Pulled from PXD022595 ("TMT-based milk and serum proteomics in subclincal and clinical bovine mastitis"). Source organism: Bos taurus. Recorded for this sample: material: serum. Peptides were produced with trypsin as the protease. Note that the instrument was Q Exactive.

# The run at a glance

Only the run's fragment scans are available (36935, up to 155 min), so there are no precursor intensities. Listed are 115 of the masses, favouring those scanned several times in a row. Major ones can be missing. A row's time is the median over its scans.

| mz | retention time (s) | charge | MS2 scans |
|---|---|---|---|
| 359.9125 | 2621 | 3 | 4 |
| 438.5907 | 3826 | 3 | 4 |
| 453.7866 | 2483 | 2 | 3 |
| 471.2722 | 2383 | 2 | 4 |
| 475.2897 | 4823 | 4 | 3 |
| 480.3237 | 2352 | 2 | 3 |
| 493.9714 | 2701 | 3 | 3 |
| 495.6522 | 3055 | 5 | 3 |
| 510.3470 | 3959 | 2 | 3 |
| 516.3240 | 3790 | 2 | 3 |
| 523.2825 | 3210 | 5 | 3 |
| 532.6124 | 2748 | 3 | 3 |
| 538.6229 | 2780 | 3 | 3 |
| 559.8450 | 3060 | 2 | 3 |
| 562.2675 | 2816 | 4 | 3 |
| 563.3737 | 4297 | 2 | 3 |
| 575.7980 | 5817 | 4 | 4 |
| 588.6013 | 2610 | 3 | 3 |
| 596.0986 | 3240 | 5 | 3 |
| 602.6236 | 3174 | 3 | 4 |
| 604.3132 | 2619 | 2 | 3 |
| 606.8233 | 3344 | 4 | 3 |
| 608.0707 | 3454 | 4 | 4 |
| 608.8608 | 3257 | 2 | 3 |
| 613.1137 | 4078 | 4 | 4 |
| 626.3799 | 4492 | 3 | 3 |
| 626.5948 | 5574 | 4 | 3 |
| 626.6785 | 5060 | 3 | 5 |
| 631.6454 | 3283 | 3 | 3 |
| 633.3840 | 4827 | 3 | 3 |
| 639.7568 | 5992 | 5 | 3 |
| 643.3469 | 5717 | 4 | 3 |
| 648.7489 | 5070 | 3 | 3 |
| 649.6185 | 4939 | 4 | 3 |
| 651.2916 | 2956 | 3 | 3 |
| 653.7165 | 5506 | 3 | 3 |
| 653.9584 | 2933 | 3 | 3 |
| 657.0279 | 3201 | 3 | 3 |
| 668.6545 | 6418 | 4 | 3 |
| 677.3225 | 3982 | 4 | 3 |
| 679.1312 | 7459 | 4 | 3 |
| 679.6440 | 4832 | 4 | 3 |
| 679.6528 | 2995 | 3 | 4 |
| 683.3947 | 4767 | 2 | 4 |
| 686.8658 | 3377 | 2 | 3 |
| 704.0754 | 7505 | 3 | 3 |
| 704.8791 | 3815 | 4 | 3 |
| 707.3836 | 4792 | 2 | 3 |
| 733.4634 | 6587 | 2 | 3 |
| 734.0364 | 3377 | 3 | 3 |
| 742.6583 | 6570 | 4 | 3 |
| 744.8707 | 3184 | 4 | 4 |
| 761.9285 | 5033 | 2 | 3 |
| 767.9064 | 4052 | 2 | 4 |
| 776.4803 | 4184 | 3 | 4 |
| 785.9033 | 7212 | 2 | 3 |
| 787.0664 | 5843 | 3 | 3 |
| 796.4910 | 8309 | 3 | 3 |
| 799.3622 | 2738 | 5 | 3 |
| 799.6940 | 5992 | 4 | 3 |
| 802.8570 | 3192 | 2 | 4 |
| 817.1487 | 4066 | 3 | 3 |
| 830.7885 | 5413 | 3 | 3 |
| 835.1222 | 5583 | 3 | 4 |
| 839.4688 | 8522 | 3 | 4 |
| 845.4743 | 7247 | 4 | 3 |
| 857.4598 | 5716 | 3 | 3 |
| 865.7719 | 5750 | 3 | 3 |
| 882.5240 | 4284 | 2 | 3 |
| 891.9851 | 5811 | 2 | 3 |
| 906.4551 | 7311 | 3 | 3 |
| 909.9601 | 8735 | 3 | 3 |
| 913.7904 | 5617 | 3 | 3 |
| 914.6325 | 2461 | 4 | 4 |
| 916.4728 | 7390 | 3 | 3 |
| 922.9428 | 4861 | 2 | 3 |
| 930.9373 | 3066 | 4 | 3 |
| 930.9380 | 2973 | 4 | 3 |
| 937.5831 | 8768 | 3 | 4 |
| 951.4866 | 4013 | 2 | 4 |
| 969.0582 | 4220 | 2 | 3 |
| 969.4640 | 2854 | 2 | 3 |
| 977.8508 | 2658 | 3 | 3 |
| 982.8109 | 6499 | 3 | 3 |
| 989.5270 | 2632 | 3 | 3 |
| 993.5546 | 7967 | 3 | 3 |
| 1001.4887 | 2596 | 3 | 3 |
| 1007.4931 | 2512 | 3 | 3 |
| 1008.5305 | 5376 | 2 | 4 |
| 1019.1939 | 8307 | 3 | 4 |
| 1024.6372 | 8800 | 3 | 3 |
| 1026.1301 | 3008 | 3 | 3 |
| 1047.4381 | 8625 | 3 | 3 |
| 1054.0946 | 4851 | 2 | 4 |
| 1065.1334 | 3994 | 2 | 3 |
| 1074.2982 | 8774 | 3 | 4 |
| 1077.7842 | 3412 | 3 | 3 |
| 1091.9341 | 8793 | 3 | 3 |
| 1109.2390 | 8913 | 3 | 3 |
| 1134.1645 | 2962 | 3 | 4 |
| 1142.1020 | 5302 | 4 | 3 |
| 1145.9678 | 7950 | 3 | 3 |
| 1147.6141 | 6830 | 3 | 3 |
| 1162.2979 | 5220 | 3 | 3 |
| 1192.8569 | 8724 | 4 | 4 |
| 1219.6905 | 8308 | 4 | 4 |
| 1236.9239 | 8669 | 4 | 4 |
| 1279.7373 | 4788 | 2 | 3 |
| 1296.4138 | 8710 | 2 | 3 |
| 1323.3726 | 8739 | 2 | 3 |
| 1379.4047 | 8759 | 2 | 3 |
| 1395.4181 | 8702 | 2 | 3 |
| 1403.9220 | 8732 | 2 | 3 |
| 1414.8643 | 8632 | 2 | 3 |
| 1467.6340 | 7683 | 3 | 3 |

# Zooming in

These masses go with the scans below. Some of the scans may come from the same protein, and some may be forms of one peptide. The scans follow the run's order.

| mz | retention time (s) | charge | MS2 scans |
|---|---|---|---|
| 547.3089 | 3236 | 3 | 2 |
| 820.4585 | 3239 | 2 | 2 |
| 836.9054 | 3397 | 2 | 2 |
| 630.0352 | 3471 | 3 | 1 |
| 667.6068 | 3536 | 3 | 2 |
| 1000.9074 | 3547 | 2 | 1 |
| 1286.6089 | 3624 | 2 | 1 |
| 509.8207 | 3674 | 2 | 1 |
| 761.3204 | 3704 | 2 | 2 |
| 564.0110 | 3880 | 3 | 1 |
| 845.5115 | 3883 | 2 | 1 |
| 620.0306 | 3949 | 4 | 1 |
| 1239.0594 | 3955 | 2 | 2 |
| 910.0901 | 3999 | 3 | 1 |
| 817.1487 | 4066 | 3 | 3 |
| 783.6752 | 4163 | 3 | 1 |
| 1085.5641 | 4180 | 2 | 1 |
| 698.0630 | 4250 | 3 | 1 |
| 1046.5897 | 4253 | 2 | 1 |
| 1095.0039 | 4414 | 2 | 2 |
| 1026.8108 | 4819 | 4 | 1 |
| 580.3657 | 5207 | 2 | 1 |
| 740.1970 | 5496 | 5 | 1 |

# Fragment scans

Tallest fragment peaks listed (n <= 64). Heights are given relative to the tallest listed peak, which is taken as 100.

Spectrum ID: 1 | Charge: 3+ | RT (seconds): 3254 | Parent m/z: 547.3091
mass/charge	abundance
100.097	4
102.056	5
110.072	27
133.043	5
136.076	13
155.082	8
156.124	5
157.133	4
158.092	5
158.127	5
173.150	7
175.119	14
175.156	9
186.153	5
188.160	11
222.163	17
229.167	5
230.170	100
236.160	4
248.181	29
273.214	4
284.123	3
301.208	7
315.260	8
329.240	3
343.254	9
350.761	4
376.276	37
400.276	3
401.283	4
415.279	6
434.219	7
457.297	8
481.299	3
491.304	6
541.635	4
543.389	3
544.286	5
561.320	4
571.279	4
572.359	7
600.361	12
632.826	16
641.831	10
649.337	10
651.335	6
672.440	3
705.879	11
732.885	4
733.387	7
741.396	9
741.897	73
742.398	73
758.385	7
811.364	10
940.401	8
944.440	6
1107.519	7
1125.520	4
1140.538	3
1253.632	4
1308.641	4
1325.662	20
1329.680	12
Shortlist:
1. [TMT6plex]-LK[TMT6plex]EC[Carbamidomethyl]C[Carbamidomethyl]DK[TMT6plex], high, 99%
Explained peaks: 102.06 imm. E, 133.04 imm. C(cam), 230.17 cleaved tag, 315.26 a1, 343.25 b1, 350.76 b2^2+, 376.28 y1, 415.28 b3^2+, 491.30 y2, 541.64 prec-NH3^3+, 632.83 b6^2+, 649.34 y6^2+, 651.34 y3, 811.36 y4, 940.40 y5

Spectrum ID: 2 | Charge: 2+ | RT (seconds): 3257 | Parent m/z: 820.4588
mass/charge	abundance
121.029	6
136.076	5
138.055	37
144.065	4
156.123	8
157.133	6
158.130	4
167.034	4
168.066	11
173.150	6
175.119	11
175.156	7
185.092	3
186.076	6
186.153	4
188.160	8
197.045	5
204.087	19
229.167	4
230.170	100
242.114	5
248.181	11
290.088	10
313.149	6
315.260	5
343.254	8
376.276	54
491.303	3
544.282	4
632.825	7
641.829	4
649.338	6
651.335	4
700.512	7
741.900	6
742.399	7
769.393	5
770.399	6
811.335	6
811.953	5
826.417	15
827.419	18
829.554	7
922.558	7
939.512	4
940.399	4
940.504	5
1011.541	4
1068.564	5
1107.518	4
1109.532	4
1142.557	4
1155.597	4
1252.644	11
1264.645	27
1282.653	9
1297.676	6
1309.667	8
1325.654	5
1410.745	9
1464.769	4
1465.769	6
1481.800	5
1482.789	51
Same neutral mass as scan 1, in a different charge state and at about the same time. Recurring here: that scan's b1, b6^2+, y1, y2, y3, y5 and y6^2+.
Shortlist:
1. [TMT6plex]-LK[TMT6plex]EC[Carbamidomethyl]C[Carbamidomethyl]DK[TMT6plex], high, 98%
Explained peaks: 230.17 cleaved tag, 315.26 a1, 343.25 b1, 376.28 y1, 491.30 y2, 632.83 b6^2+, 649.34 y6^2+, 651.34 y3, 700.51 b2, 811.95 prec-NH3^2+, 829.55 b3, 940.40 y5, 1264.65 b6, 1297.68 y6

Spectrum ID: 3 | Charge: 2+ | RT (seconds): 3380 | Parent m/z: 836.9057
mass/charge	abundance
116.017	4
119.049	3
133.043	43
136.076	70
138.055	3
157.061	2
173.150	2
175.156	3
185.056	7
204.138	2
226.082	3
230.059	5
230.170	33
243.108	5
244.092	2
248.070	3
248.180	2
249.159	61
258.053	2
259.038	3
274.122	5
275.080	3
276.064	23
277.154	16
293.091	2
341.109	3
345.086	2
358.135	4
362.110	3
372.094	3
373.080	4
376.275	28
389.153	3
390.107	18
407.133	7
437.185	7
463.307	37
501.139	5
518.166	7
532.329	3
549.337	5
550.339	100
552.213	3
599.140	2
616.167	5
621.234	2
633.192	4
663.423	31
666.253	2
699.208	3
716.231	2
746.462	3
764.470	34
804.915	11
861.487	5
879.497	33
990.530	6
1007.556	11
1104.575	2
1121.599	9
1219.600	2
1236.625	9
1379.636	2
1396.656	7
Shortlist:
1. YIC[Carbamidomethyl]DNQDTISSK[TMT6plex], high, 99%
Explained peaks: 133.04 imm. C(cam), 136.08 imm. Y, 230.17 cleaved tag, 243.11 internal NQ, 244.09 internal QD, 248.07 internal C[Carbamidomethyl]D-CO, 249.16 a2, 274.12 internal IC[Carbamidomethyl], 276.06 internal C[Carbamidomethyl]D, 277.15 b2, 358.14 internal DNQ, 376.28 y1, 390.11 internal C[Carbamidomethyl]DN, 437.19 b3, 463.31 y2, 518.17 internal C[Carbamidomethyl]DNQ, 532.33 y3-H2O, 550.34 y3, 552.21 b4, 663.42 y4, 666.25 b5, 746.46 y5-H2O, 764.47 y5, 861.49 y6-H2O, 879.50 y6, 990.53 y7-NH3, 1007.56 y7, 1104.58 y8-NH3, 1121.60 y8, 1219.60 y9-NH3, 1236.63 y9, 1379.64 y10-NH3, 1396.66 y10

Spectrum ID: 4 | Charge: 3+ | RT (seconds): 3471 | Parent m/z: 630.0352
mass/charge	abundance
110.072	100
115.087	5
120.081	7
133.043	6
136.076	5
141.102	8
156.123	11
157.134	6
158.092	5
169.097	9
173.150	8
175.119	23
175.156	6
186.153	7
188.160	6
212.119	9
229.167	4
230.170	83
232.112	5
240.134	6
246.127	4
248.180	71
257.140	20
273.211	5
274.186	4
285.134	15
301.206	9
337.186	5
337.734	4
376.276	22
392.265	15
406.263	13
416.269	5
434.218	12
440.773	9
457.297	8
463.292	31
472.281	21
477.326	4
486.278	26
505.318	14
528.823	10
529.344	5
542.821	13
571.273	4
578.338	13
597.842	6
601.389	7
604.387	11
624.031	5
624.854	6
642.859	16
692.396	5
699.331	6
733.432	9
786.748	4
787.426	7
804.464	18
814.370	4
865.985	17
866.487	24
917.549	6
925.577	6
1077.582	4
Shortlist:
1. [TMT6plex]-K[TMT6plex]SHC[Carbamidomethyl]IAEVEK[TMT6plex], high, 99%
Explained peaks: 110.07 imm. H, 133.04 imm. C(cam), 230.17 cleaved tag, 337.73 b2^2+, 376.28 y1, 406.26 b3^2+, 486.28 b4^2+, 505.32 y2, 542.82 b5^2+, 578.34 b6^2+, 604.39 y3, 624.03 prec-H2O^3+, 642.86 b7^2+, 692.40 b8^2+, 733.43 y4, 804.46 y5, 917.55 y6, 1077.58 y7

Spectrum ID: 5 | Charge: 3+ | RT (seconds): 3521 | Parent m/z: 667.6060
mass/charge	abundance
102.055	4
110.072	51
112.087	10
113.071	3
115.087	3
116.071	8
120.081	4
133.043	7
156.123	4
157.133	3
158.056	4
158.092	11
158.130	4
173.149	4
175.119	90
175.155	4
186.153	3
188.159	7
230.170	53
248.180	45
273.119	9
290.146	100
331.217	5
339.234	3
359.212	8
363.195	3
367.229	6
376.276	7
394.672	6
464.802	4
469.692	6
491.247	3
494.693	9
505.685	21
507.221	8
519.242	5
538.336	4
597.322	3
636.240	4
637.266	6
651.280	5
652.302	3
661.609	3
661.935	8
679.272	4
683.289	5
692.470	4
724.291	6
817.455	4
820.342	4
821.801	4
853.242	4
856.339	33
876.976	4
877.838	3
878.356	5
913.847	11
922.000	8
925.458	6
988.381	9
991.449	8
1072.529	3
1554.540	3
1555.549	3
Shortlist:
1. [TMT6plex]-EC[Carbamidomethyl]C[Carbamidomethyl]HGDLLEC[Carbamidomethyl]ADDR + a sodium ion in place of a proton (+21.982 Da) (site open), fairly high, 90%
Explained peaks: 102.06 imm. E, 110.07 imm. H, 112.09 imm. R-NH3, 133.04 imm. C(cam), 158.09 y1-NH3, 175.12 y1, 230.17 cleaved tag, 273.12 y2-NH3, 290.15 y2, 331.22 a1, 359.21 b1, 491.25 a2, 505.69 b6^2+, 519.24 b2, 636.24 y5, 651.28 a3, 661.61 prec-H2O^3+, 661.94 prec-NH3^3+, 679.27 b3, 683.29 b9^2+, 821.80 y13^2+, 856.34 b12^2+, 913.85 b13^2+, 991.45 y8

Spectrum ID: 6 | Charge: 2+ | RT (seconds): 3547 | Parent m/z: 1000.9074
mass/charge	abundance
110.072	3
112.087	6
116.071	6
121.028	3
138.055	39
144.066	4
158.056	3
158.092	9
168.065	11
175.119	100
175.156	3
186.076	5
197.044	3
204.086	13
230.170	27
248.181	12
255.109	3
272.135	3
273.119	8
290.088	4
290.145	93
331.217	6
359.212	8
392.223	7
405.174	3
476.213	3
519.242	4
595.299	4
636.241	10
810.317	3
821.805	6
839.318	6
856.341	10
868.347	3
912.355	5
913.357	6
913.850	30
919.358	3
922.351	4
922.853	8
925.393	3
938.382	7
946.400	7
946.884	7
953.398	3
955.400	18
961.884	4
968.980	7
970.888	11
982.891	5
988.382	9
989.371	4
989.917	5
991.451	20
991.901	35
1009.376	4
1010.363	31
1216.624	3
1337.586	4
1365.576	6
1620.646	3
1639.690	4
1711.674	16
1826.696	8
Same neutral mass as scan 5, at another charge and at about the same time. Shared peaks include that scan's b2, b12^2+, b13^2+, y1, y2, y5, y8 and y13^2+.
Shortlist:
1. [TMT6plex]-EC[Carbamidomethyl]C[Carbamidomethyl]HGDLLEC[Carbamidomethyl]ADDR plus a sodium ion in place of a proton (+21.982 Da), site not determined, fairly high, 90%
Explained peaks: 110.07 imm. H, 112.09 imm. R-NH3, 158.09 y1-NH3, 175.12 y1, 230.17 cleaved tag, 272.14 y2-H2O, 273.12 y2-NH3, 290.15 y2, 331.22 a1, 359.21 b1, 405.17 y3, 476.21 y4, 519.24 b2, 636.24 y5, 821.81 y13^2+, 856.34 b12^2+, 913.85 b13^2+, 991.45 y8, 991.90 prec-H2O^2+, 1010.36 b6, 1337.59 a9, 1365.58 b9, 1711.67 b12, 1826.70 b13

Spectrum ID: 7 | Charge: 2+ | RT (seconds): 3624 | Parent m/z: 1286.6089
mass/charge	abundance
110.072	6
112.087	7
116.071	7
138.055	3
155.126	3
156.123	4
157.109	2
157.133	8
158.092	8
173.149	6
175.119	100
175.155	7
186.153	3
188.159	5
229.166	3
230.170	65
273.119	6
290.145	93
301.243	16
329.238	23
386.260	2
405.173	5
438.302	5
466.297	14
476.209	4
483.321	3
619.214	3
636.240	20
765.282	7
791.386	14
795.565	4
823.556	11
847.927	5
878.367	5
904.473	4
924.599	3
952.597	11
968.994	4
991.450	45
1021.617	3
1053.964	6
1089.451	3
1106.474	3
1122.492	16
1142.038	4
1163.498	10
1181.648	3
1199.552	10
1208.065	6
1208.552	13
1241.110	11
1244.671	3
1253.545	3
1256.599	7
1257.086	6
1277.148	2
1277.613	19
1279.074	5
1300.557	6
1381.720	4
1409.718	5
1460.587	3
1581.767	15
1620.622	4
Compared with scan 6, the neutral mass is about 571.40 Da heavier. The peaks in common include scan 6's y1, y2, y3, y4, y5 and y8. Shifted by that mass, divided by the ion's charge: that scan's b6 to 1581.77 (b9 here), b12^2+ to 1142.04 (b15^2+ here), b13^2+ to 1199.55 (b16^2+ here).
Shortlist:
1. [TMT6plex]-VHK[TMT6plex]EC[Carbamidomethyl]C[Carbamidomethyl]HGDLLEC[Carbamidomethyl]ADDR, high, 99%
Explained peaks: 110.07 imm. H, 112.09 imm. R-NH3, 157.11 y1-H2O, 158.09 y1-NH3, 175.12 y1, 230.17 cleaved tag, 273.12 y2-NH3, 290.15 y2, 301.24 a1, 329.24 b1, 405.17 y3, 438.30 a2, 466.30 b2, 476.21 y4, 619.21 y5-NH3, 636.24 y5, 765.28 y6, 791.39 b9^2+, 795.57 a3, 823.56 b3, 847.93 b10^2+, 878.37 y7, 904.47 b11^2+, 924.60 a4, 952.60 b4, 968.99 b12^2+, 991.45 y8, 1053.96 y15^2+, 1089.45 y9-NH3, 1106.47 y9, 1122.49 y16^2+, 1142.04 b15^2+, 1163.50 y10, 1199.55 b16^2+, 1277.61 prec-H2O^2+, 1300.56 y11, 1381.72 a7, 1409.72 b7, 1460.59 y12, 1581.77 b9, 1620.62 y13

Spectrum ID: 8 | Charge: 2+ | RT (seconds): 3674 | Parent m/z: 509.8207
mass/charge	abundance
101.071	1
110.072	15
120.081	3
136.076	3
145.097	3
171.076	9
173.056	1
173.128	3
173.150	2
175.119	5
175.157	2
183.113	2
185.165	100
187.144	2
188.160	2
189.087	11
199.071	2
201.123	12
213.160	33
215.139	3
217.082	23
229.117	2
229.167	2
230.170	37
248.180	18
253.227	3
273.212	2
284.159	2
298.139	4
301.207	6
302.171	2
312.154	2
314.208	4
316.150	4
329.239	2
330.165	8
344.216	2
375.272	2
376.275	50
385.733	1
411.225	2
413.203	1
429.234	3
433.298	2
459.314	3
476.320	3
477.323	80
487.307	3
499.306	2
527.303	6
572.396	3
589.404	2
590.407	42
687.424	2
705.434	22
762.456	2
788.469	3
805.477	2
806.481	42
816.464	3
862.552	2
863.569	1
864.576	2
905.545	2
Shortlist:
1. LVTDLTK[TMT6plex], high, 99%
Explained peaks: 173.13 internal VT-CO, 183.11 internal VT-H2O, 185.17 a2, 187.14 internal LT-CO, 189.09 internal TD-CO, 199.07 internal TD-H2O, 201.12 internal VT, 213.16 b2, 215.14 internal LT, 217.08 internal TD, 229.12 internal DL, 230.17 cleaved tag, 298.14 internal VTD-H2O, 312.15 internal TDL-H2O, 314.21 b3, 316.15 internal VTD, 330.17 internal TDL, 344.22 y4-H2O^2+, 376.28 y1, 411.23 b4-H2O, 429.23 b4, 459.31 y2-H2O, 477.32 y2, 572.40 y3-H2O, 590.41 y3, 687.42 y4-H2O, 705.43 y4, 788.47 y5-H2O, 806.48 y5, 905.55 y6

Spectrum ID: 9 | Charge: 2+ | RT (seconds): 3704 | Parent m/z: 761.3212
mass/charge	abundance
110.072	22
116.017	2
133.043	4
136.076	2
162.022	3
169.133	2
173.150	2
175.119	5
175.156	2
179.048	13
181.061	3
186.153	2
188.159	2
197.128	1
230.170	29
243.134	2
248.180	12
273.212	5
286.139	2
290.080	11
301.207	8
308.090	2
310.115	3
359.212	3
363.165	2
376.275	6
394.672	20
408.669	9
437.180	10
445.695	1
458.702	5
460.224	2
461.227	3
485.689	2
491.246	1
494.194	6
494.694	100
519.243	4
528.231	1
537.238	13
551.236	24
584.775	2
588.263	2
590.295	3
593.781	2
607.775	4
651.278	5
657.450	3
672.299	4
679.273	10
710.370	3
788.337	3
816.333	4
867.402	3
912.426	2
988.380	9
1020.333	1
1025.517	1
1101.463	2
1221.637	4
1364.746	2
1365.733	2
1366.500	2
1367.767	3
Relative to scan 5, this peptide measures about 479.17 Da lighter. The peaks in common include that scan's b1, b2 and b3.
Shortlist:
1. [TMT6plex]-EC[Carbamidomethyl]C[Carbamidomethyl]HGDLLEC[Carbamidomethyl], high, 99%
Explained peaks: 110.07 imm. H, 133.04 imm. C(cam), 179.05 y1, 230.17 cleaved tag, 243.13 internal LE, 286.14 internal GDL, 290.08 y2-H2O, 308.09 y2, 310.12 internal HGD, 359.21 b1, 437.18 b5^2+, 485.69 b6-H2O^2+, 491.25 a2, 494.69 b6^2+, 519.24 b2, 551.24 b7^2+, 607.78 b8^2+, 651.28 a3, 672.30 b9^2+, 679.27 b3, 788.34 a4, 816.33 b4, 988.38 b6, 1101.46 b7

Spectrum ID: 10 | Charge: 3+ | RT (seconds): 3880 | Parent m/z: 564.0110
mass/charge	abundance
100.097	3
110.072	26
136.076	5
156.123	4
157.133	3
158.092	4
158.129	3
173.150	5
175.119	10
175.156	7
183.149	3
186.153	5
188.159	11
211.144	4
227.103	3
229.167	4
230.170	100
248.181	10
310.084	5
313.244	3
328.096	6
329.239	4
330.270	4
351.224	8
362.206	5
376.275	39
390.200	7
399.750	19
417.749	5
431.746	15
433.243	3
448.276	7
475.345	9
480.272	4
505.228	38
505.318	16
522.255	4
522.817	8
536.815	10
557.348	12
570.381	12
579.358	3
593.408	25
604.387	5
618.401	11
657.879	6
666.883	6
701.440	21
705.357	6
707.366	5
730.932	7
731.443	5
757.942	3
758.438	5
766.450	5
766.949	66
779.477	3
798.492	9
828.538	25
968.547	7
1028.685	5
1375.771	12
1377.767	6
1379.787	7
Shortlist:
1. [TMT6plex]-C[Carbamidomethyl]DK[TMT6plex]PLLEK[TMT6plex], high, 99%
Explained peaks: 230.17 cleaved tag, 362.21 a1, 376.28 y1, 390.20 b1, 431.75 b3^2+, 480.27 b4^2+, 505.23 b2, 505.32 y2, 536.82 b5^2+, 618.40 y3, 657.88 b7^2+, 828.54 y5

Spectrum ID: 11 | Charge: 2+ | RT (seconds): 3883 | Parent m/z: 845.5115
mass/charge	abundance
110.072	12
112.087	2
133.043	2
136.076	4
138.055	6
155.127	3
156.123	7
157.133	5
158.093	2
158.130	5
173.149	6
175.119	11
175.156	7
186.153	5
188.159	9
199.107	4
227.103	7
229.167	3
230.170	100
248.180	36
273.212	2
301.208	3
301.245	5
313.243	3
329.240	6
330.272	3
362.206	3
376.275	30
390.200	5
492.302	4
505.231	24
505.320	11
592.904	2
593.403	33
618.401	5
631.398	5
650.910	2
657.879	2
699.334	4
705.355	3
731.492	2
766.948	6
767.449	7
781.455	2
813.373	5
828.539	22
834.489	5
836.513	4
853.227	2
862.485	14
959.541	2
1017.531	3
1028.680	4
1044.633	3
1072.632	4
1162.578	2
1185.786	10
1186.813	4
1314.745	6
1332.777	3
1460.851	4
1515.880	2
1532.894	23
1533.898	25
Same neutral mass as scan 10, at another charge and at about the same time. Shared peaks include that scan's b1, b2, b7^2+, y1, y2, y3 and y5.
Shortlist:
1. [TMT6plex]-C[Carbamidomethyl]DK[TMT6plex]PLLEK[TMT6plex], high, 99%
Explained peaks: 133.04 imm. C(cam), 230.17 cleaved tag, 362.21 a1, 376.28 y1, 390.20 b1, 505.23 b2, 505.32 y2, 593.40 y6^2+, 618.40 y3, 650.91 y7^2+, 657.88 b7^2+, 731.49 y4, 828.54 y5, 834.49 a3, 836.51 prec-H2O^2+, 862.49 b3, 959.54 b4, 1044.63 a5, 1072.63 b5, 1185.79 y6, 1314.75 b7

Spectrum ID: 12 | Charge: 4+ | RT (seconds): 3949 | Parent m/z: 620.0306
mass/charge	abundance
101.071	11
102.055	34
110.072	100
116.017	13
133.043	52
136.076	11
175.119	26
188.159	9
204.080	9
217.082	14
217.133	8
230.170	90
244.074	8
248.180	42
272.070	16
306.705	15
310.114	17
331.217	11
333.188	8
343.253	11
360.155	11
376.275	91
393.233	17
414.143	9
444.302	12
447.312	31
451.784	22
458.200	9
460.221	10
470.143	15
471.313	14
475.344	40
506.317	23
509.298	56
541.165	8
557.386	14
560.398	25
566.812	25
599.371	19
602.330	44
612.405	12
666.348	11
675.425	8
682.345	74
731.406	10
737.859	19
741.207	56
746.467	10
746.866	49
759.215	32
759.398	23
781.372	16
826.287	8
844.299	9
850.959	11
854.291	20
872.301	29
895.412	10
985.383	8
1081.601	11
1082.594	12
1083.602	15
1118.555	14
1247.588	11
Shortlist:
1. EC[Carbamidomethyl]C[Carbamidomethyl]HGDLLEC[Carbamidomethyl]ADDRADLAK[TMT6plex], high, 99%
Explained peaks: 102.06 a1, 110.07 imm. H, 133.04 imm. C(cam), 230.17 cleaved tag, 272.07 b2-H2O, 310.11 internal HGD, 376.28 y1, 447.31 y2, 451.78 y6^2+, 458.20 internal ADDR, 470.14 internal C[Carbamidomethyl]HGD, 509.30 y7^2+, 560.40 y3, 566.81 y8^2+, 602.33 y9^2+, 675.43 y4, 682.35 y10^2+, 737.86 y11-H2O^2+, 741.21 b6-H2O, 746.47 y5, 746.87 y11^2+, 759.22 b6, 854.29 b7-H2O, 872.30 b7, 985.38 b8

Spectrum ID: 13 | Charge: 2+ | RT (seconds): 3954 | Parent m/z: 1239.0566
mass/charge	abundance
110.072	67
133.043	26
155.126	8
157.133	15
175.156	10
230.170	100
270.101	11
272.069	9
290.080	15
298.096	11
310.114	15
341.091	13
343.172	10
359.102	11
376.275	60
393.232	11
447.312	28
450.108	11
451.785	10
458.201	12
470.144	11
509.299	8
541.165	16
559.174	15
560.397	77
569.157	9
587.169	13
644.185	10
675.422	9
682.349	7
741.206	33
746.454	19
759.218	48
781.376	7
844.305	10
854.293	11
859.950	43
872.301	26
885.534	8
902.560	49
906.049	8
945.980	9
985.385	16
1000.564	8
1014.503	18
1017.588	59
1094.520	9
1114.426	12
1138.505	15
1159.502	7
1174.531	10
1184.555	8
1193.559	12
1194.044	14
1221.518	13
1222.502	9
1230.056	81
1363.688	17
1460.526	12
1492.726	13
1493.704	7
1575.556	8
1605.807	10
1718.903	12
Same neutral mass as scan 12, at another charge and at about the same time. Recurring here: that scan's b7, b8, y1, y2, y3, y4, y5 and y10^2+.
Shortlist:
1. EC[Carbamidomethyl]C[Carbamidomethyl]HGDLLEC[Carbamidomethyl]ADDRADLAK[TMT6plex], high, 99%
Explained peaks: 110.07 imm. H, 133.04 imm. C(cam), 230.17 cleaved tag, 270.10 internal C[Carbamidomethyl]H-CO, 272.07 b2-H2O, 290.08 b2, 298.10 internal C[Carbamidomethyl]H, 310.11 internal HGD, 343.17 internal DRA, 376.28 y1, 447.31 y2, 450.11 b3, 458.20 internal ADDR, 470.14 internal C[Carbamidomethyl]HGD, 559.17 a4, 560.40 y3, 569.16 b4-H2O, 587.17 b4, 644.19 b5, 675.42 y4, 682.35 y10^2+, 741.21 b6-H2O, 746.45 y5, 759.22 b6, 844.31 a7, 854.29 b7-H2O, 859.95 y13^2+, 872.30 b7, 885.53 y6-NH3, 902.56 y6, 945.98 y15^2+, 985.39 b8, 1000.56 y7-NH3, 1014.50 y16^2+, 1017.59 y7, 1094.52 y17^2+, 1114.43 b9, 1174.53 y18^2+, 1230.06 prec-H2O^2+, 1363.69 y10, 1460.53 b12, 1492.73 y11, 1575.56 b13, 1605.81 y12, 1718.90 y13

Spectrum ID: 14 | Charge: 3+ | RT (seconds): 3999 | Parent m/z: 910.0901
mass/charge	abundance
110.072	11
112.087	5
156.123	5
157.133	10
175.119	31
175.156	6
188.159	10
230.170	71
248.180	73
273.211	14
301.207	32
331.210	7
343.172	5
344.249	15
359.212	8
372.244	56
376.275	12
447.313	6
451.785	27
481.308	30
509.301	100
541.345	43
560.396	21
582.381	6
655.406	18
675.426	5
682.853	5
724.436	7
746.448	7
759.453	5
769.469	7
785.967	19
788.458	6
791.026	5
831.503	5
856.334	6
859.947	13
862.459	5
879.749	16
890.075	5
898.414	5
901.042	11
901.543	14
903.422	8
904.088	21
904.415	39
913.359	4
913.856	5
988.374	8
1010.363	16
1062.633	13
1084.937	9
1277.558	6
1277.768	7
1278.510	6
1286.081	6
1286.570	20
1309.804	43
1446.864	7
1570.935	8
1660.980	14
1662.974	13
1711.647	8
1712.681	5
Relative to scan 13, the neutral mass is about 251.15 Da heavier. The peaks in common include that scan's y1, y2, y3, y4 and y5. Moved by the same mass: that scan's b12 to 1711.65.
Shortlist:
1. [TMT6plex]-EC[Carbamidomethyl]C[Carbamidomethyl]HGDLLEC[Carbamidomethyl]ADDRADLAK[TMT6plex] with a sodium ion in place of a proton (+21.982 Da) (unlocalised), fairly high, 90%
Explained peaks: 110.07 imm. H, 112.09 imm. R-NH3, 230.17 cleaved tag, 343.17 internal DRA, 359.21 b1, 376.28 y1, 447.31 y2, 451.79 y6^2+, 509.30 y7^2+, 560.40 y3, 675.43 y4, 746.45 y5, 856.33 b12^2+, 904.09 prec-H2O^3+, 904.42 prec-NH3^3+, 913.86 b13^2+, 988.37 b6, 1084.94 b16^2+, 1711.65 b12

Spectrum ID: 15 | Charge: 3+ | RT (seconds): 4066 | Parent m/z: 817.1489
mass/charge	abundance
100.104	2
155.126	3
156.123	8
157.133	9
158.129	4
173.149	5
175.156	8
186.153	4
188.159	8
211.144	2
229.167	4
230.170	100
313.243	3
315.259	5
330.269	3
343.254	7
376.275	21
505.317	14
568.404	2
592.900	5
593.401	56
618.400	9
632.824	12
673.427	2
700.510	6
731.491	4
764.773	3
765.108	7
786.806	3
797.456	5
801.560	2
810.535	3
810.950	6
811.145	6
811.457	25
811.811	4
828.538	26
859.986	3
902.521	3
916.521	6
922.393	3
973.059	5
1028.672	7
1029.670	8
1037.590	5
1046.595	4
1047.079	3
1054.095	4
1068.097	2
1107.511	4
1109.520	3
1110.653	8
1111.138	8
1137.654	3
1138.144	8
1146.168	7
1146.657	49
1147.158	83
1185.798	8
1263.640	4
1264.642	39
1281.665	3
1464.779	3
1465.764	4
Against scan 10, the neutral mass is about 759.41 Da heavier. Recurring here: scan 10's y1, y2, y3 and y5. Moved by the same mass, divided by the ion's charge: scan 10's b2 to 1264.64 (b6 here), b3^2+ to 811.46 (b7^2+ here), b4^2+ to 859.99 (b8^2+ here), b5^2+ to 916.52 (b9^2+ here), b7^2+ to 1037.59 (b11^2+ here).
Shortlist:
1. [TMT6plex]-LK[TMT6plex]EC[Carbamidomethyl]C[Carbamidomethyl]DK[TMT6plex]PLLEK[TMT6plex], high, 99%
Explained peaks: 211.14 internal PL, 230.17 cleaved tag, 315.26 a1, 343.25 b1, 376.28 y1, 505.32 y2, 568.40 internal K[TMT6plex]PL, 593.40 y6^2+, 618.40 y3, 632.82 b6^2+, 700.51 b2, 731.49 y4, 801.56 a3, 810.54 y5-H2O, 810.95 y9^2+, 811.15 prec-H2O^3+, 811.46 b7^2+, 828.54 y5, 859.99 b8^2+, 916.52 b9^2+, 973.06 b10^2+, 1037.59 b11^2+, 1054.10 y11^2+, 1185.80 y6, 1264.64 b6

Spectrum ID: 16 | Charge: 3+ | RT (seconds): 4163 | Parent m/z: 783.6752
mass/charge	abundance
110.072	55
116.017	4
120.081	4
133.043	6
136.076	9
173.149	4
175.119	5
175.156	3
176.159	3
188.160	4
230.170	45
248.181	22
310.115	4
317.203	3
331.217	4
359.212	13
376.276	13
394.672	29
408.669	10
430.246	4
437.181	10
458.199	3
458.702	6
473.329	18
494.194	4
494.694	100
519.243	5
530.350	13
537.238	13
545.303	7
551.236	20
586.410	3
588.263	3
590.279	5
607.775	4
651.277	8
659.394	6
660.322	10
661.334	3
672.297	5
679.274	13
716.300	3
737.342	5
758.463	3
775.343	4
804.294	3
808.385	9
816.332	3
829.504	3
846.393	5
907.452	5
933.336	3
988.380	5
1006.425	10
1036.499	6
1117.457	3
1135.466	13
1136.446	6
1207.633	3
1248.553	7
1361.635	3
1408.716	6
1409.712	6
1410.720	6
Compared with scan 9, the neutral mass is about 827.38 Da heavier. The peaks in common include scan 9's b3, b4, b5^2+, b6, b6^2+, b7^2+, b8^2+ and b9^2+. Moved by the same mass: that scan's y1 to 1006.43 (y9 here), y2 to 1135.47 (y10 here).
Shortlist:
1. [TMT6plex]-EC[Carbamidomethyl]C[Carbamidomethyl]HGDLLEC[Carbamidomethyl]ADDRADLA, high, 99%
Explained peaks: 110.07 imm. H, 133.04 imm. C(cam), 230.17 cleaved tag, 310.12 internal HGD, 331.22 a1, 359.21 b1, 408.67 b4^2+, 437.18 b5^2+, 458.20 internal ADDR, 494.69 b6^2+, 519.24 b2, 545.30 y5, 551.24 b7^2+, 607.78 b8^2+, 651.28 a3, 672.30 b9^2+, 679.27 b3, 816.33 b4, 846.39 y8, 988.38 b6, 1006.43 y9, 1117.46 y10-H2O, 1135.47 y10, 1248.55 y11, 1361.64 y12

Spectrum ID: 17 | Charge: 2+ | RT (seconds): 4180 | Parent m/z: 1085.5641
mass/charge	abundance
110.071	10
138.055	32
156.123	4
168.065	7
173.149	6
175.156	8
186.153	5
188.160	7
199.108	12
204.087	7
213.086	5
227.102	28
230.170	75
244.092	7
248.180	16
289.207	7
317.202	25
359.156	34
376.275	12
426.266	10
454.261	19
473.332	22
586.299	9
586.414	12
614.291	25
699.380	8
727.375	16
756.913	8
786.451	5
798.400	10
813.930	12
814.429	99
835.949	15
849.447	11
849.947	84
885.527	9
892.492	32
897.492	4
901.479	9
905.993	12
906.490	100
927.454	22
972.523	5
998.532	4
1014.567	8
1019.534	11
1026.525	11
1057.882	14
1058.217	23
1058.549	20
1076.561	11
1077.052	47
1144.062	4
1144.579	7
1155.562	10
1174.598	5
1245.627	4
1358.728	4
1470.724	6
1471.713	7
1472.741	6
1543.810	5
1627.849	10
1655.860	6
Shortlist:
1. [TMT6plex]-SHC[Carbamidomethyl]IAEVEK[TMT6plex]DAIPEN, high, 99%
Explained peaks: 110.07 imm. H, 199.11 internal PE-CO, 227.10 internal PE, 230.17 cleaved tag, 244.09 y2-H2O, 289.21 a1, 317.20 b1, 359.16 y3, 426.27 a2, 454.26 b2, 586.30 a3, 614.29 b3, 699.38 a4, 727.38 b4, 756.91 b9^2+, 814.43 b10^2+, 849.95 b11^2+, 897.49 b12-H2O^2+, 906.49 b12^2+, 927.45 b6, 998.53 y7-NH3, 1019.53 b14^2+, 1026.53 b7, 1076.56 prec-H2O^2+, 1077.05 prec-NH3^2+, 1155.56 b8, 1627.85 b10

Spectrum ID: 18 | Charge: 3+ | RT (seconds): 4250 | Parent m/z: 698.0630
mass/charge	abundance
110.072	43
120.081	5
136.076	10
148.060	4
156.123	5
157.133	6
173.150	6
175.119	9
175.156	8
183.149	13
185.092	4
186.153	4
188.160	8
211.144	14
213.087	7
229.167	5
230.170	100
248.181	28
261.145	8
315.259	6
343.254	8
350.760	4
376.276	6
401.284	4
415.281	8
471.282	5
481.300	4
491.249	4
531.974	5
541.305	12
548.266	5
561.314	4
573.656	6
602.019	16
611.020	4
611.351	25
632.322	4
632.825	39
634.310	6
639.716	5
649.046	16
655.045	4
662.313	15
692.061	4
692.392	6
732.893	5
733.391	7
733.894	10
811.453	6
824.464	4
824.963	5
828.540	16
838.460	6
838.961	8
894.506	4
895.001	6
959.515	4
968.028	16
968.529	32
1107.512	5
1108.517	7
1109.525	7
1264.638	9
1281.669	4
Against scan 15, this peptide measures about 357.26 Da lighter. The peaks in common include that scan's b1, b6, b6^2+ and b7^2+. Shifted by that mass, divided by the ion's charge: scan 15's y2 to 148.06 (y1 here), y3 to 261.15 (y2 here), y5 to 471.28 (y4 here), y6 to 828.54 (y5 here), y9^2+ to 632.32 (y8^2+ here).
Shortlist:
1. [TMT6plex]-LK[TMT6plex]EC[Carbamidomethyl]C[Carbamidomethyl]DK[TMT6plex]PLLE, high, 99%
Explained peaks: 148.06 y1, 230.17 cleaved tag, 261.15 y2, 315.26 a1, 343.25 b1, 350.76 b2^2+, 415.28 b3^2+, 471.28 y4, 632.32 y8^2+, 632.83 b6^2+, 692.06 prec-H2O^3+, 692.39 prec-NH3^3+, 811.45 b7^2+, 828.54 y5, 1264.64 b6

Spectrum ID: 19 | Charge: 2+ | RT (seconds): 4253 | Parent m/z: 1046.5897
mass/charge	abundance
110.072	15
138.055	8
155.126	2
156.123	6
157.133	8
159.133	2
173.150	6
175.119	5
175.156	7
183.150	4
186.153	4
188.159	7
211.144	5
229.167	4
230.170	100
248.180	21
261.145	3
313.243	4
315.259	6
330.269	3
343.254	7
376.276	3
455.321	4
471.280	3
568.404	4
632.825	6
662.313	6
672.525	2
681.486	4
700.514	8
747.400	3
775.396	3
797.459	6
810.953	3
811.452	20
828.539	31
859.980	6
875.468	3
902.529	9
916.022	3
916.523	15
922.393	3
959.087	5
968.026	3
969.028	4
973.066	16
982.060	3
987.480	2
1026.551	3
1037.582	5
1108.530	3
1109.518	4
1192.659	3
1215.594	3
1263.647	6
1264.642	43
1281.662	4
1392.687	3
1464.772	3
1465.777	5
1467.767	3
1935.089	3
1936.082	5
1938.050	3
The same neutral mass as scan 18, at another charge and at about the same time. Shared peaks include that scan's b1, b6, b6^2+, b7^2+, y2, y4 and y5.
Shortlist:
1. [TMT6plex]-LK[TMT6plex]EC[Carbamidomethyl]C[Carbamidomethyl]DK[TMT6plex]PLLE, high, 99%
Explained peaks: 230.17 cleaved tag, 261.15 y2, 315.26 a1, 343.25 b1, 471.28 y4, 568.40 internal K[TMT6plex]PL, 632.83 b6^2+, 681.49 internal K[TMT6plex]PLL, 700.51 b2, 811.45 b7^2+, 828.54 y5, 859.98 b8^2+, 875.47 y10^2+, 916.52 b9^2+, 973.07 b10^2+, 1037.58 prec-H2O^2+, 1264.64 b6

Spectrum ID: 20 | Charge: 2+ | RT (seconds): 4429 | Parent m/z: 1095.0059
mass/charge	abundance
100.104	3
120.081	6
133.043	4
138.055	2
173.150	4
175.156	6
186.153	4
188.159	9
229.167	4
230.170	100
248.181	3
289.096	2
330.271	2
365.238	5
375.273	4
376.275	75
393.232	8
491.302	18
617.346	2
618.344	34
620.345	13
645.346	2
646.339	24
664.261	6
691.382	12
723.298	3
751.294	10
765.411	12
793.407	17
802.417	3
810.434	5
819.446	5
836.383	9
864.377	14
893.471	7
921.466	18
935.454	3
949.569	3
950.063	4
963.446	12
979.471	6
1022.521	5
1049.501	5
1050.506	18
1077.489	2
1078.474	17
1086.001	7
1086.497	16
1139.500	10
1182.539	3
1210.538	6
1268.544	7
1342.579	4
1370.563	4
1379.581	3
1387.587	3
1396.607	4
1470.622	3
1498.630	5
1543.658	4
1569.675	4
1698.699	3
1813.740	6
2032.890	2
Shortlist:
1. [TMT6plex]-YN[Ammonia-loss]GVFQEC[Carbamidomethyl]C[Carbamidomethyl]QAEDK[TMT6plex], medium, 70%
2. something else, very low, 30%
Explained peaks: 120.08 imm. F, 133.04 imm. C(cam), 230.17 cleaved tag, 289.10 internal C[Carbamidomethyl]Q, 365.24 a1, 376.28 y1, 393.23 b1, 491.30 y2, 618.34 a4, 620.35 y3, 646.34 b4, 691.38 y4, 765.41 a5, 793.41 b5, 802.42 y5-NH3, 819.45 y5, 893.47 a6, 921.47 b6, 979.47 y6, 1050.51 b7, 1086.00 prec-H2O^2+, 1086.50 prec-NH3^2+, 1139.50 y7, 1182.54 a8, 1210.54 b8, 1268.54 y8, 1342.58 a9, 1370.56 b9, 1379.58 y9-NH3, 1396.61 y9, 1498.63 b10, 1543.66 y10, 1569.68 b11, 1698.70 b12, 1813.74 b13

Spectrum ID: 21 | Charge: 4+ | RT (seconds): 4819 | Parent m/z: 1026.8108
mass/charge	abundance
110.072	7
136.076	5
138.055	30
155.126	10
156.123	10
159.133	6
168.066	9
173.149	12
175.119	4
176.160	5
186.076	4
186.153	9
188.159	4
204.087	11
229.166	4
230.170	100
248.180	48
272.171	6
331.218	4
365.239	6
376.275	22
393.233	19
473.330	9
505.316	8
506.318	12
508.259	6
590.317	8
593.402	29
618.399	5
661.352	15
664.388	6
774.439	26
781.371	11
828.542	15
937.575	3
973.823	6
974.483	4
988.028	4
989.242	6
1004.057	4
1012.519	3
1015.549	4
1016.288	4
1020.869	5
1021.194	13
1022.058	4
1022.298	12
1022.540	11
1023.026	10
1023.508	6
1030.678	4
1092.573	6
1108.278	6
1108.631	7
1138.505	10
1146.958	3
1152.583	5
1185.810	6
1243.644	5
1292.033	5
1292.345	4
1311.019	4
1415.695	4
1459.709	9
Shortlist:
1. [TMT6plex]-YIC[Carbamidomethyl]DNQDTISSK[TMT6plex]LK[TMT6plex]EC[Carbamidomethyl]C[Carbamidomethyl]DK[TMT6plex]PLLEK[TMT6plex] isolated at M+1, fairly high, 90%
Explained peaks: 136.08 imm. Y, 230.17 cleaved tag, 365.24 a1, 376.28 y1, 393.23 b1, 505.32 y2, 506.32 b2, 593.40 y6^2+, 618.40 y3, 781.37 b4, 828.54 y5, 989.24 y17^3+, 1022.06 prec-H2O^4+, 1022.30 prec-NH3^4+, 1022.54 prec-NH3^4+ isotope, 1092.57 b19^3+, 1108.28 y20^3+, 1138.51 b7, 1185.81 y6, 1459.71 b18^2+

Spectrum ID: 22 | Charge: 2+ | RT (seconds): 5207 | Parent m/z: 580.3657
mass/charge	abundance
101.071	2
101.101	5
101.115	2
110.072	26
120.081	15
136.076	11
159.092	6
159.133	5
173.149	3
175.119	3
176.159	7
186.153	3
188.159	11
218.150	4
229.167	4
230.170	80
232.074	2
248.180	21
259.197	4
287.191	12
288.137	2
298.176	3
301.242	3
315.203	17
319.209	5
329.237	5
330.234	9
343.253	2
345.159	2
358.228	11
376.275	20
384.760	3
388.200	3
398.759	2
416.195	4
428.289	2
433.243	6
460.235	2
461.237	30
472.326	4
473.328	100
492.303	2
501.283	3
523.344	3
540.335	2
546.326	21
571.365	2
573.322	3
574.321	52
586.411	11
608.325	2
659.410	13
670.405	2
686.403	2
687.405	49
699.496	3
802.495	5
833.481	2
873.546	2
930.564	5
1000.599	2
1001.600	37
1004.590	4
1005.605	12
Shortlist:
1. [TMT6plex]-GACLLPK[TMT6plex], high, 99%
Explained peaks: 230.17 cleaved tag, 259.20 a1, 287.19 b1, 288.14 internal ACL, 330.23 a2, 358.23 b2, 376.28 y1, 433.24 a3, 461.24 b3, 473.33 y2, 546.33 a4, 571.37 prec-H2O^2+, 574.32 b4, 586.41 y3, 659.41 a5, 687.41 b5, 699.50 y4, 873.55 y6

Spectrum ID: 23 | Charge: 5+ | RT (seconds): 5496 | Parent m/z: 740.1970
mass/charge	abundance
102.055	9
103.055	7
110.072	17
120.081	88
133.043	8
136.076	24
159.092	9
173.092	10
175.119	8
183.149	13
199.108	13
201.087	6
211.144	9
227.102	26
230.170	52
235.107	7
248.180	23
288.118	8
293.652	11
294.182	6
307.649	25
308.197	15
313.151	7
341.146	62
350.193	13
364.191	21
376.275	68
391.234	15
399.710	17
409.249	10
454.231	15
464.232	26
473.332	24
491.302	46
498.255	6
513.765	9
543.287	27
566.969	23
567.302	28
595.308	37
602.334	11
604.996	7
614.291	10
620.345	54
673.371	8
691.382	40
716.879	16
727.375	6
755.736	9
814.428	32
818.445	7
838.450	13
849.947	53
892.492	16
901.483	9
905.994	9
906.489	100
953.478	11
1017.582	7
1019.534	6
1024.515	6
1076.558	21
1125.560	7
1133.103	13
Against scan 17, this peptide measures about 1526.83 Da heavier. Recurring here: scan 17's b3, b4, b10^2+, b11^2+, b12^2+ and b14^2+.
Shortlist:
1. [TMT6plex]-SHC[Carbamidomethyl]IAEVEK[TMT6plex]DAIPENLPPLTADFAEDK[TMT6plex], high, 99%
Explained peaks: 102.06 imm. E, 110.07 imm. H, 120.08 imm. F, 133.04 imm. C(cam), 173.09 internal TA, 183.15 internal IP-CO, 199.11 internal PE-CO, 201.09 internal AE, 211.14 internal IP, 227.10 internal PE, 230.17 cleaved tag, 288.12 internal TAD, 307.65 b3^2+, 308.20 internal LPP, 341.15 internal PEN, 364.19 b4^2+, 376.28 y1, 399.71 b5^2+, 454.23 internal IPEN, 464.23 b6^2+, 491.30 y2, 498.26 internal PLTAD, 513.77 b7^2+, 543.29 b10^3+, 566.97 b11^3+, 567.30 b11^3+ isotope, 595.31 internal PPLTAD, 602.33 y3-H2O, 614.29 b3, 620.35 y3, 673.37 y4-H2O, 691.38 y4, 716.88 y11^2+, 727.38 b4, 755.74 b16^3+, 814.43 b10^2+, 838.45 y5, 849.95 b11^2+, 906.49 b12^2+, 953.48 y6, 1019.53 b14^2+, 1024.52 y7, 1076.56 b15^2+, 1125.56 y8, 1133.10 b16^2+

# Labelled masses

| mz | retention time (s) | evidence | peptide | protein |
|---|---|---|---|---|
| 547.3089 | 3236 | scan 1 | [TMT6plex]-LK[TMT6plex]EC[Carbamidomethyl]C[Carbamidomethyl]DK[TMT6plex] | ALB |
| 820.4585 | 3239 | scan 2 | [TMT6plex]-LK[TMT6plex]EC[Carbamidomethyl]C[Carbamidomethyl]DK[TMT6plex] | ALB |
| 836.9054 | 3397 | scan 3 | YIC[Carbamidomethyl]DNQDTISSK[TMT6plex] | ALB |
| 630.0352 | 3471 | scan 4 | [TMT6plex]-K[TMT6plex]SHC[Carbamidomethyl]IAEVEK[TMT6plex] | ALB |
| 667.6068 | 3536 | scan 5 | [TMT6plex]-EC[Carbamidomethyl]C[Carbamidomethyl]HGDLLEC[Carbamidomethyl]ADDR plus a sodium ion in place of a proton (+21.982 Da), site not determined | ALB |
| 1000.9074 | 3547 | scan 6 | [TMT6plex]-EC[Carbamidomethyl]C[Carbamidomethyl]HGDLLEC[Carbamidomethyl]ADDR, carrying a sodium ion in place of a proton (+21.982 Da) at an undetermined site | ALB |
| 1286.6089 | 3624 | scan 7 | [TMT6plex]-VHK[TMT6plex]EC[Carbamidomethyl]C[Carbamidomethyl]HGDLLEC[Carbamidomethyl]ADDR | ALB |
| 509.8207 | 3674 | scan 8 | LVTDLTK[TMT6plex] | ALB |
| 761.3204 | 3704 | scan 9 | [TMT6plex]-EC[Carbamidomethyl]C[Carbamidomethyl]HGDLLEC[Carbamidomethyl] | ALB |
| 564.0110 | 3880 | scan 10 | [TMT6plex]-C[Carbamidomethyl]DK[TMT6plex]PLLEK[TMT6plex] | ALB |
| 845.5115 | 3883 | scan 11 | [TMT6plex]-C[Carbamidomethyl]DK[TMT6plex]PLLEK[TMT6plex] | ALB |
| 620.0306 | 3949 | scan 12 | EC[Carbamidomethyl]C[Carbamidomethyl]HGDLLEC[Carbamidomethyl]ADDRADLAK[TMT6plex] | ALB |
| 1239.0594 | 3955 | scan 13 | EC[Carbamidomethyl]C[Carbamidomethyl]HGDLLEC[Carbamidomethyl]ADDRADLAK[TMT6plex] | ALB |
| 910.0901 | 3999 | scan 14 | [TMT6plex]-EC[Carbamidomethyl]C[Carbamidomethyl]HGDLLEC[Carbamidomethyl]ADDRADLAK[TMT6plex] + a sodium ion in place of a proton (+21.982 Da) (site open) | ALB |
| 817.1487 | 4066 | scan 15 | [TMT6plex]-LK[TMT6plex]EC[Carbamidomethyl]C[Carbamidomethyl]DK[TMT6plex]PLLEK[TMT6plex] | ALB |
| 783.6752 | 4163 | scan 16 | [TMT6plex]-EC[Carbamidomethyl]C[Carbamidomethyl]HGDLLEC[Carbamidomethyl]ADDRADLA | ALB |
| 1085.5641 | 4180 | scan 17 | [TMT6plex]-SHC[Carbamidomethyl]IAEVEK[TMT6plex]DAIPEN | ALB |
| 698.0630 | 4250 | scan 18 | [TMT6plex]-LK[TMT6plex]EC[Carbamidomethyl]C[Carbamidomethyl]DK[TMT6plex]PLLE | ALB |
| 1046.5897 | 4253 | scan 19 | [TMT6plex]-LK[TMT6plex]EC[Carbamidomethyl]C[Carbamidomethyl]DK[TMT6plex]PLLE | ALB |
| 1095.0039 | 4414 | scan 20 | [TMT6plex]-YN[Ammonia-loss]GVFQEC[Carbamidomethyl]C[Carbamidomethyl]QAEDK[TMT6plex] (uncertain) | ALB, if the peptide is right |
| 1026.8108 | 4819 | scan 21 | [TMT6plex]-YIC[Carbamidomethyl]DNQDTISSK[TMT6plex]LK[TMT6plex]EC[Carbamidomethyl]C[Carbamidomethyl]DK[TMT6plex]PLLEK[TMT6plex] isolated at M+1 | ALB |
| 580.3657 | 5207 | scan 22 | [TMT6plex]-GACLLPK[TMT6plex] | ALB |
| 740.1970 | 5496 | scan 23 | [TMT6plex]-SHC[Carbamidomethyl]IAEVEK[TMT6plex]DAIPENLPPLTADFAEDK[TMT6plex] | ALB |

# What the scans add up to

- Scans 1, 2, 3, 4, 5, 6, 7, 8, 9, 10, 11, 12, 13, 14, 15, 16, 17, 18, 19, 21, 22 and 23: 16 peptides of Albumin (ALB, P02769). These scans cover residues 198-204 and 257-336 of its 607 residues. Scan 20 may belong here too.